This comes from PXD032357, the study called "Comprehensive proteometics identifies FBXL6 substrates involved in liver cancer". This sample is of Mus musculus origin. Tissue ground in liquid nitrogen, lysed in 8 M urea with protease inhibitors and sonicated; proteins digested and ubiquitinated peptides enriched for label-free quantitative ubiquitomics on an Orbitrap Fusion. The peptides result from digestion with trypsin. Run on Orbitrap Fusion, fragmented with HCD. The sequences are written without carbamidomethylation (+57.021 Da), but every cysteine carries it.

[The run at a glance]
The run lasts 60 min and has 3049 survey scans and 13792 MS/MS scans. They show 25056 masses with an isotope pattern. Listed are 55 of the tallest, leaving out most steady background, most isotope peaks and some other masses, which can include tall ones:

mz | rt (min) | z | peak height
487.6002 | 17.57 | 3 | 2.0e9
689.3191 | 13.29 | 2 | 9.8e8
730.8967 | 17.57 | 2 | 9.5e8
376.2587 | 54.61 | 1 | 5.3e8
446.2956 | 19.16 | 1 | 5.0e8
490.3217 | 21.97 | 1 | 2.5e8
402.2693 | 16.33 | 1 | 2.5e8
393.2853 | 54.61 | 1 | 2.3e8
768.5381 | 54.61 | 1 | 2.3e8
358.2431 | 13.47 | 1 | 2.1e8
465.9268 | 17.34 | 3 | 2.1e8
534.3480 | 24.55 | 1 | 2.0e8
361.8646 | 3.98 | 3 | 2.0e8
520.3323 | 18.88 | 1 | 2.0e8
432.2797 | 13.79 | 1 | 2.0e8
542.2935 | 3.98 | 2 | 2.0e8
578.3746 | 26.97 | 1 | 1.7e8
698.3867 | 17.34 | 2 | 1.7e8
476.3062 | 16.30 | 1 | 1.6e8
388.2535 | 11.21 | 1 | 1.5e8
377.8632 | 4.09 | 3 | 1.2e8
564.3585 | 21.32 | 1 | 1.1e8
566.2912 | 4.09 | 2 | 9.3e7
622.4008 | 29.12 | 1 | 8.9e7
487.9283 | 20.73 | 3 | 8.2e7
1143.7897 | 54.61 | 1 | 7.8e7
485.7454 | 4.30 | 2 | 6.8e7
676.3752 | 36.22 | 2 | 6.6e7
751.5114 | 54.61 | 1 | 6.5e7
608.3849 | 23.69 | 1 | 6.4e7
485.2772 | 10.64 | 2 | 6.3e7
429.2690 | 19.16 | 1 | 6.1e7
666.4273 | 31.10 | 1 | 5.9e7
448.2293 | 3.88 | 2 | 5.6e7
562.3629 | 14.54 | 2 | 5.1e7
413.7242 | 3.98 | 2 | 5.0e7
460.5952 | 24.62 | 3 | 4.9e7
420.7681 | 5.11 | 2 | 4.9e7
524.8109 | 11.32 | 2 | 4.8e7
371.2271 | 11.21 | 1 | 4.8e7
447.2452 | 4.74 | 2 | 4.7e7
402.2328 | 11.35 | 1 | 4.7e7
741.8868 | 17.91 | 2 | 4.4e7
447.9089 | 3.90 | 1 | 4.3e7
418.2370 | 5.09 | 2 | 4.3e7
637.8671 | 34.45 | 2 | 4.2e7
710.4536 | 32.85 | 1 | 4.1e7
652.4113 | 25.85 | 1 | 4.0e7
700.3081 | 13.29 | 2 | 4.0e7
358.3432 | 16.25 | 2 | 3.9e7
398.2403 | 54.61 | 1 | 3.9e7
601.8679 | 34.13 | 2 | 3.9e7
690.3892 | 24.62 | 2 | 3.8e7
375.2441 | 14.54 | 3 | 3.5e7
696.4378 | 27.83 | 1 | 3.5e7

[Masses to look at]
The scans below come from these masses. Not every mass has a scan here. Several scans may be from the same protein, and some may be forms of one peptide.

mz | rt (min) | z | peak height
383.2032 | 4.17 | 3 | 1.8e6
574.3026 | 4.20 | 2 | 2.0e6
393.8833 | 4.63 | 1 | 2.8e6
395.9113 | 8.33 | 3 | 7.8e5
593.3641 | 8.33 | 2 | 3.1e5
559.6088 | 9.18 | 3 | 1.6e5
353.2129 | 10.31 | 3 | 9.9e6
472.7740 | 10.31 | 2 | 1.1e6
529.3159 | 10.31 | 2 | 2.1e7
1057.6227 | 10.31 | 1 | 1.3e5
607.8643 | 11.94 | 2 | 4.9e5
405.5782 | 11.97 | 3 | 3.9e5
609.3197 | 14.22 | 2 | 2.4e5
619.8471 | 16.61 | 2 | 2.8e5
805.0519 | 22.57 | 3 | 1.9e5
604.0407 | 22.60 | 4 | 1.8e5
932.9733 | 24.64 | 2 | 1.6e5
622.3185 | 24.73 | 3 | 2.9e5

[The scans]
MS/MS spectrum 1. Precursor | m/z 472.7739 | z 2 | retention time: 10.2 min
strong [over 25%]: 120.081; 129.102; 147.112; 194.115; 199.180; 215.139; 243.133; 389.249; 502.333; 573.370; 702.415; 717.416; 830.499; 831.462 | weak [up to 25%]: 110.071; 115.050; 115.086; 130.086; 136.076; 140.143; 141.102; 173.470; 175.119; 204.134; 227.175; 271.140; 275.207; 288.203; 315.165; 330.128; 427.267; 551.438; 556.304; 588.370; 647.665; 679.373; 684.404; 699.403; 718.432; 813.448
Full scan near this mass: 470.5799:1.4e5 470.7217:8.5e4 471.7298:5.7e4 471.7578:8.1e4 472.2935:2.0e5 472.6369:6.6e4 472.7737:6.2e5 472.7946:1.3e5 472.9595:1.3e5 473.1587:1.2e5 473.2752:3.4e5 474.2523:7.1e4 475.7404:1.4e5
Interpreted peaks: y1-H2O 129.102, y1-NH3 130.086, y1 147.112, a2 215.139, b2 243.133, internal-EEA 330.128, y2 389.249, internal-ALK(gg) 427.267, y3 502.333, internal-EALK(gg) 556.304, y4 573.370, y5-H2O 684.404, y5 702.415, y6-H2O 813.448, y6 831.462
Match: LEEALK(gg)K - near certain
Protein: Lipolysis-stimulated lipoprotein receptor (Lsr, Q99KG5)

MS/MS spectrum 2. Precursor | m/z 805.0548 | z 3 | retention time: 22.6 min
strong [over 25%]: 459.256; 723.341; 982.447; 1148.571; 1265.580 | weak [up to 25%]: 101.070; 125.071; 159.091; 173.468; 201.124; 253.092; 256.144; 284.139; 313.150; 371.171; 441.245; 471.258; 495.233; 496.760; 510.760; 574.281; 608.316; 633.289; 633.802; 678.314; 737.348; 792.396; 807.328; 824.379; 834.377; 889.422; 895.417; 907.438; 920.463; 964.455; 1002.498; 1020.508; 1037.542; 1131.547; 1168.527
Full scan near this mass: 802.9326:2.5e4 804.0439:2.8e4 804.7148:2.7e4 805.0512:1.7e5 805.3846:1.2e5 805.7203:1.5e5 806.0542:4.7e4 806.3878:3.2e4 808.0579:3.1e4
Interpreted peaks: Q immonium 101.070, W immonium 159.091, a2 201.124, internal-HD 253.092, internal-PW-CO 256.144, internal-PW 284.139, internal-PGSA 313.150, internal-PWS 371.171, y5-H2O 441.245, y5 459.256, b3 471.258, internal-K(gg)HD 495.233, b8 2+ 510.760, y6 574.281, b4 608.316, y12 2+ 633.289, b5 723.341, y7 737.348, y8 824.379, b7-H2O 889.422, y9 895.417, y10 982.447, b8-H2O 1002.498, b8 1020.508, b9-NH3 1131.547, b9 1148.571, y11 1168.527, y12 1265.580
Match: DIK(gg)HDPSLQPWSASYDPGSAK - near certain
Protein: Carbonic anhydrase 3 (Ca3, P16015)

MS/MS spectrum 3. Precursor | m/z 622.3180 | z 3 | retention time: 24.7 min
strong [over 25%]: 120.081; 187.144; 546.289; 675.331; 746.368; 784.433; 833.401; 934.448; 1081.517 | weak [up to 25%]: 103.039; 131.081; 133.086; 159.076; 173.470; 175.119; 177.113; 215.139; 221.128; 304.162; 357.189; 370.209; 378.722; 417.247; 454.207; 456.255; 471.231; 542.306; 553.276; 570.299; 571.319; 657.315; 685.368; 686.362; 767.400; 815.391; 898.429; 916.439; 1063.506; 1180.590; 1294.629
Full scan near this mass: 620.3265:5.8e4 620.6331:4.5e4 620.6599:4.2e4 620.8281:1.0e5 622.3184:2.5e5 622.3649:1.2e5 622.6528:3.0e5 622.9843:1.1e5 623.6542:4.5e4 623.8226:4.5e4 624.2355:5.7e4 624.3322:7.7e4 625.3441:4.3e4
Interpreted peaks: F immonium 120.081, internal-SA-CO 131.081, internal-SA 159.076, y1 175.119, a2 187.144, b2 215.139, y2 304.162, internal-NK(gg) 357.189, y3 417.247, internal-K(gg)NV 456.255, internal-NK(gg)N 471.231, y4 546.289, internal-NK(gg)NV 570.299, b4 571.319, y5-H2O 657.315, y5 675.331, b5 685.368, y6 746.368, b6-NH3 767.400, b6 784.433, y7-H2O 815.391, y7 833.401, y8-H2O 916.439, y8 934.448, y9-H2O 1063.506, y9 1081.517, y10 1180.590, y11 1294.629
Match: TLNK(gg)NVFTSAEELER - near certain
Protein: Protein eva-1 homolog A (Eva1a, Q91WM6)

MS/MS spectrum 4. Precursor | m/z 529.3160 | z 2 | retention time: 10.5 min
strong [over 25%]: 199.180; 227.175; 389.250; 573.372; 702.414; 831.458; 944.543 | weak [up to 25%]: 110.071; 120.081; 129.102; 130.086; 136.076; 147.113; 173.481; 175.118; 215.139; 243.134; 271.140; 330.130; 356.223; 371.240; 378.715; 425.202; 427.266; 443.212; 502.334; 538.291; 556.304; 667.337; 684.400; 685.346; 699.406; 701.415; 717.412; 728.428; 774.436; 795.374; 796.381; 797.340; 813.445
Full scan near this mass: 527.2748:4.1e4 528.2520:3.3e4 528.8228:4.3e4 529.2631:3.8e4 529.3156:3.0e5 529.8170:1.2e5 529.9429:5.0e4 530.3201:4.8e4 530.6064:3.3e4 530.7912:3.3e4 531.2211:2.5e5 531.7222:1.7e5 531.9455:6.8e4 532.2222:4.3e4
Compared with scan 1, this peptide measures about 113.08 Da heavier. The two peak together, so the shorter may have broken off the longer in the ion source. Shared peaks include that scan's y1, y2, y3, y4, y5 and y6.
Interpreted peaks: y1-H2O 129.102, y1-NH3 130.086, y1 147.113, a2 199.180, internal-LE-CO 215.139, b2 227.175, internal-LE 243.134, internal-EEA 330.130, y2-H2O 371.240, y2 389.250, internal-ALK(gg) 427.266, internal-LEEA 443.212, y3 502.334, b5-H2O 538.291, y4 573.372, y5-H2O 684.400, y5 702.414, y6-H2O 813.445, y6 831.458, y7 944.543
Match: LLEEALK(gg)K - near certain
Protein: Lipolysis-stimulated lipoprotein receptor (Lsr, Q99KG5)

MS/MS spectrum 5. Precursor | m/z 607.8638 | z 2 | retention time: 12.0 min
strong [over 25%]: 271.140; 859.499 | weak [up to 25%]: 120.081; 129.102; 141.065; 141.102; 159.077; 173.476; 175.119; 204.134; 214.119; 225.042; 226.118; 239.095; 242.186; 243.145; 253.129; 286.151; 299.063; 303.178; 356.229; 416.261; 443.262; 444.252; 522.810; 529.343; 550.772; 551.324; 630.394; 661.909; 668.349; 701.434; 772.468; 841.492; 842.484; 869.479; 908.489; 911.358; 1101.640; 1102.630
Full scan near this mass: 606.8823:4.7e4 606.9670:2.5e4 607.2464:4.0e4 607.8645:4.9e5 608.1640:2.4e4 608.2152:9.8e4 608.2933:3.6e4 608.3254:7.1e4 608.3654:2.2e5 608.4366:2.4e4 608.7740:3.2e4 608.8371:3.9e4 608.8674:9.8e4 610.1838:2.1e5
Interpreted peaks: internal-SA-H2O 141.065, internal-SA 159.077, y1 175.119, y2-NH3 286.151, y2 303.178, b2 356.229, y3 416.261, b3 443.262, y4 529.343, y9 2+ 551.324, y5 630.394, y6 701.434, y7 772.468, y8-H2O 841.492, y8 859.499, y9 1101.640
Match: LK(gg)SAATLIQR - near certain
Protein: Unconventional myosin-VIIa (Myo7a, P97479)

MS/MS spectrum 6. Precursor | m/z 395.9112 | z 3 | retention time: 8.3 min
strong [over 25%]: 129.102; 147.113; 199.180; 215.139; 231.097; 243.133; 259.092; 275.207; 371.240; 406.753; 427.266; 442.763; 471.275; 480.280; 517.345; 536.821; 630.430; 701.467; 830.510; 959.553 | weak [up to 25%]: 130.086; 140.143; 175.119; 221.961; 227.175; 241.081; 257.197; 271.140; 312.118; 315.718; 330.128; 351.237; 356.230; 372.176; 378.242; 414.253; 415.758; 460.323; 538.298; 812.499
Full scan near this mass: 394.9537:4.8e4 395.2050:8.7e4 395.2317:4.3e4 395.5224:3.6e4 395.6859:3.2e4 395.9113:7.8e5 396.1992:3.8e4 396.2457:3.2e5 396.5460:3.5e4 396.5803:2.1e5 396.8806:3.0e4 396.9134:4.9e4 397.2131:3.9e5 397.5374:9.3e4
Relative to scan 4, the neutral mass is about 128.09 Da heavier. Shared peaks include that scan's b2 and y1. Moved by the same mass: scan 4's y2 to 517.345 (y3 here), y3 to 630.430 (y4 here), y4 to 701.467 (y5 here), y5 to 830.510 (y6 here), y6 to 959.553 (y7 here).
Interpreted peaks: y1-H2O 129.102, y1-NH3 130.086, y1 147.113, a2 199.180, internal-LE-CO 215.139, b2 227.175, internal-EE-CO 231.097, internal-EE-H2O 241.081, internal-LE 243.133, y2-H2O 257.197, internal-EE 259.092, y2 275.207, internal-EEA-H2O 312.118, y4 2+ 315.718, internal-EEA 330.128, y5 2+ 351.237, internal-LK(gg) 356.230, internal-K(gg)K 371.240, internal-LEE 372.176, y6-H2O 2+ 406.753, y6 2+ 415.758, internal-ALK(gg) 427.266, y7-H2O 2+ 471.275, y7 2+ 480.280, y3 517.345, y8 2+ 536.821, y4 630.430, y5 701.467, y6-H2O 812.499, y6 830.510, y7 959.553
Match: LLEEALK(gg)KK - near certain
Protein: Lipolysis-stimulated lipoprotein receptor (Lsr, Q99KG5)

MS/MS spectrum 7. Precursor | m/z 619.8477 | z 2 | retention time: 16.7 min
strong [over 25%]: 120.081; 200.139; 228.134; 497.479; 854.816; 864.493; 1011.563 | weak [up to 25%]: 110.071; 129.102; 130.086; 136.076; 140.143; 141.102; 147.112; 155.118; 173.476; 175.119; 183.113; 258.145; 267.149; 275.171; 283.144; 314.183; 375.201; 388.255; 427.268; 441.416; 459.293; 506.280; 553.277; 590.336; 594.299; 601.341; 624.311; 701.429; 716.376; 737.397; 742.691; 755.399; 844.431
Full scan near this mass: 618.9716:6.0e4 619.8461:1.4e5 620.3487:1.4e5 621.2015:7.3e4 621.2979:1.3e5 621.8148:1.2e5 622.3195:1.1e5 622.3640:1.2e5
Interpreted peaks: F immonium 120.081, y1-H2O 129.102, y1-NH3 130.086, Y immonium 136.076, y1 147.112, a2 200.139, b2 228.134, y2-NH3 258.145, y2 275.171, internal-K(gg)A 314.183, b3 375.201, y3 388.255, internal-K(gg)AI 427.268, y4 459.293, y7 2+ 506.280, internal-FYK(gg) 553.277, internal-FYK(gg)A 624.311, y5 701.429, y6 864.493, y7 1011.563
Match: NIFYK(gg)AIQK - near certain
Protein: Lanosterol 14-alpha demethylase (Cyp51a1, Q8K0C4)

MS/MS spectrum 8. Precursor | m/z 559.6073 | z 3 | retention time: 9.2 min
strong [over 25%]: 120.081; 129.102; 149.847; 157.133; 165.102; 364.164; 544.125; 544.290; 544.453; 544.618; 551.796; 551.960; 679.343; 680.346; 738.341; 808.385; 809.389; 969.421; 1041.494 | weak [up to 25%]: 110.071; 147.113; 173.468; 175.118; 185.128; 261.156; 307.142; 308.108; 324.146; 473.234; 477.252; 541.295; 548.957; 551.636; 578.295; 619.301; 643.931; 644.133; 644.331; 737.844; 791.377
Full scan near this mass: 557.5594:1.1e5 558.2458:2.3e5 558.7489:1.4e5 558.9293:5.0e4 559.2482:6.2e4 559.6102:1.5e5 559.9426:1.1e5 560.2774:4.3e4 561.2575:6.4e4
Interpreted peaks: H immonium 110.071, y1-H2O 129.102, y1 147.113, a2 157.133, b2 185.128, y2 261.156, y4 473.234, b5-NH3 619.301, y11-H2O 2+ 737.844, y11-NH3 2+ 738.341, y8 1041.494
Match: ALQWHPDK(gg)NPDNK - likely
Protein: DnaJ homolog subfamily B member 2 (Dnajb2, Q9QYI5), if the peptide is right

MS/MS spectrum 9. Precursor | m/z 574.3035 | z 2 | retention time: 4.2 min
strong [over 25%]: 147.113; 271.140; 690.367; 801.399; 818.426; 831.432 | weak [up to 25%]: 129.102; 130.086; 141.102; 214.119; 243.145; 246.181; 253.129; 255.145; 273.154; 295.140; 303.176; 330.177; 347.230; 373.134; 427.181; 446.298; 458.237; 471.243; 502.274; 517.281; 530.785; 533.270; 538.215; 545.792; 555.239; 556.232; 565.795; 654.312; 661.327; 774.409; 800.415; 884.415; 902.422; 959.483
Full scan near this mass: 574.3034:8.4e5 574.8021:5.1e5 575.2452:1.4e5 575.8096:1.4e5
Interpreted peaks: y1-H2O 129.102, y1-NH3 130.086, y1 147.113, y2 246.181, b2 330.177, y3 347.230, internal-QDE 373.134, y4 446.298, b3 458.237, y8 2+ 530.785, b4-NH3 556.232, y6 690.367, y7-H2O 800.415, y7-NH3 801.399, y7 818.426, b7-H2O 884.415, b7 902.422
Match: SK(gg)QDEVTVK - near certain
Protein: Monocarboxylate transporter 2 (Slc16a7, O70451)

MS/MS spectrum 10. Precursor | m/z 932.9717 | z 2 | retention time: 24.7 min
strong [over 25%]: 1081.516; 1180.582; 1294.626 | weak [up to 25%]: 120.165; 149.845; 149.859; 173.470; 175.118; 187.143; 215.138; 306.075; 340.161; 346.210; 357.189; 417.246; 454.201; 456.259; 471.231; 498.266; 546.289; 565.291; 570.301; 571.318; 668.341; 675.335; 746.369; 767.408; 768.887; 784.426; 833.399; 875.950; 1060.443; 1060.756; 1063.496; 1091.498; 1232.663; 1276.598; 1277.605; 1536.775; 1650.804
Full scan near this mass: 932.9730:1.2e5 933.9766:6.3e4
The same neutral mass as scan 3, in a different charge state and at about the same time. Shared peaks include scan 3's y3, y4, y5, y6, y7, y9, y10 and y11.
Interpreted peaks: y1 175.118, a2 187.143, b2 215.138, internal-NK(gg) 357.189, y3 417.246, internal-K(gg)NV 456.259, internal-NK(gg)N 471.231, y4 546.289, internal-NK(gg)NV 570.301, b4 571.318, b5-NH3 668.341, y5 675.335, y6 746.369, b6-NH3 767.408, y12 2+ 768.887, b6 784.426, y7 833.399, y9-H2O 1063.496, y9 1081.516, y10 1180.582, y11-NH3 1277.605, y11 1294.626, y12 1536.775, y13 1650.804
Match: TLNK(gg)NVFTSAEELER - near certain
Protein: Protein eva-1 homolog A (Eva1a, Q91WM6)

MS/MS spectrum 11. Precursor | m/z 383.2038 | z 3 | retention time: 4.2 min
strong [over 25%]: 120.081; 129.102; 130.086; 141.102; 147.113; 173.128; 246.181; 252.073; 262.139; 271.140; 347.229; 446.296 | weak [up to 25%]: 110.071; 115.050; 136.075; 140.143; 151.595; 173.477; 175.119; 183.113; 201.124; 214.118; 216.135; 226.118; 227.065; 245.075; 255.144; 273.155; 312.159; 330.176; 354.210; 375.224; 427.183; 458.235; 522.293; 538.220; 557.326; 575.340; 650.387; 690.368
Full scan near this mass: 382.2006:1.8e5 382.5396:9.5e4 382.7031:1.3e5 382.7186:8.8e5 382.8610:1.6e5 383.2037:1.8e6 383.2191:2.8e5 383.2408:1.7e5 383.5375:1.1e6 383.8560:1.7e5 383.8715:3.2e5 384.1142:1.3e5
The same neutral mass as scan 9, in a different charge state and at about the same time. Shared peaks include that scan's b2, b3, y1, y2, y3, y4 and y6.
Interpreted peaks: y1-H2O 129.102, y1-NH3 130.086, y1 147.113, y2 246.181, b2 330.176, y3 347.229, y4 446.296, b3 458.235, y5-H2O 557.326, y5 575.340, y6 690.368
Match: SK(gg)QDEVTVK - near certain
Protein: Monocarboxylate transporter 2 (Slc16a7, O70451)

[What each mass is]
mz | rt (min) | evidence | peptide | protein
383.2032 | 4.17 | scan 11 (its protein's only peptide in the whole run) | SK(gg)QDEVTVK | Slc16a7 (rests on one peptide)
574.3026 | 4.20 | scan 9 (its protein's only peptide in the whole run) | SK(gg)QDEVTVK | Slc16a7 (rests on one peptide)
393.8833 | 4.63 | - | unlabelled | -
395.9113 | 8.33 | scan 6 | LLEEALK(gg)KK | Lsr
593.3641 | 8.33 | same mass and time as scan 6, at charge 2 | LLEEALK(gg)KK | Lsr
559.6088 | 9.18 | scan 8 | ALQWHPDK(gg)NPDNK (uncertain) | Dnajb2, if the peptide is right
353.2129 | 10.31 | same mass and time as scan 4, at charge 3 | LLEEALK(gg)K | Lsr
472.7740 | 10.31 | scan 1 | LEEALK(gg)K | Lsr
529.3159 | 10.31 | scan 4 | LLEEALK(gg)K | Lsr
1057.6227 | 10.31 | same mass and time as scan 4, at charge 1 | LLEEALK(gg)K | Lsr
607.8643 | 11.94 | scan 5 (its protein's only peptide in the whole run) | LK(gg)SAATLIQR | Myo7a (rests on one peptide)
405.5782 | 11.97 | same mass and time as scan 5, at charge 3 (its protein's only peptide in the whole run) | LK(gg)SAATLIQR | Myo7a (rests on one peptide)
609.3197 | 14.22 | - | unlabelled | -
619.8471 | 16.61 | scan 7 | NIFYK(gg)AIQK | Cyp51a1
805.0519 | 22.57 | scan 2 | DIK(gg)HDPSLQPWSASYDPGSAK | Ca3
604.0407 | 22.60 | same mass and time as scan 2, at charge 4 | DIK(gg)HDPSLQPWSASYDPGSAK | Ca3
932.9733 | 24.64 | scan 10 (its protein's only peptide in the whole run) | TLNK(gg)NVFTSAEELER | Eva1a (rests on one peptide)
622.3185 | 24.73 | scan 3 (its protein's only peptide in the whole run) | TLNK(gg)NVFTSAEELER | Eva1a (rests on one peptide)

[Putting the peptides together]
- Scans 1, 4 and 6: 3 peptides of Lipolysis-stimulated lipoprotein receptor (Lsr, Q99KG5). These scans cover residues 532-540 of its 594 residues.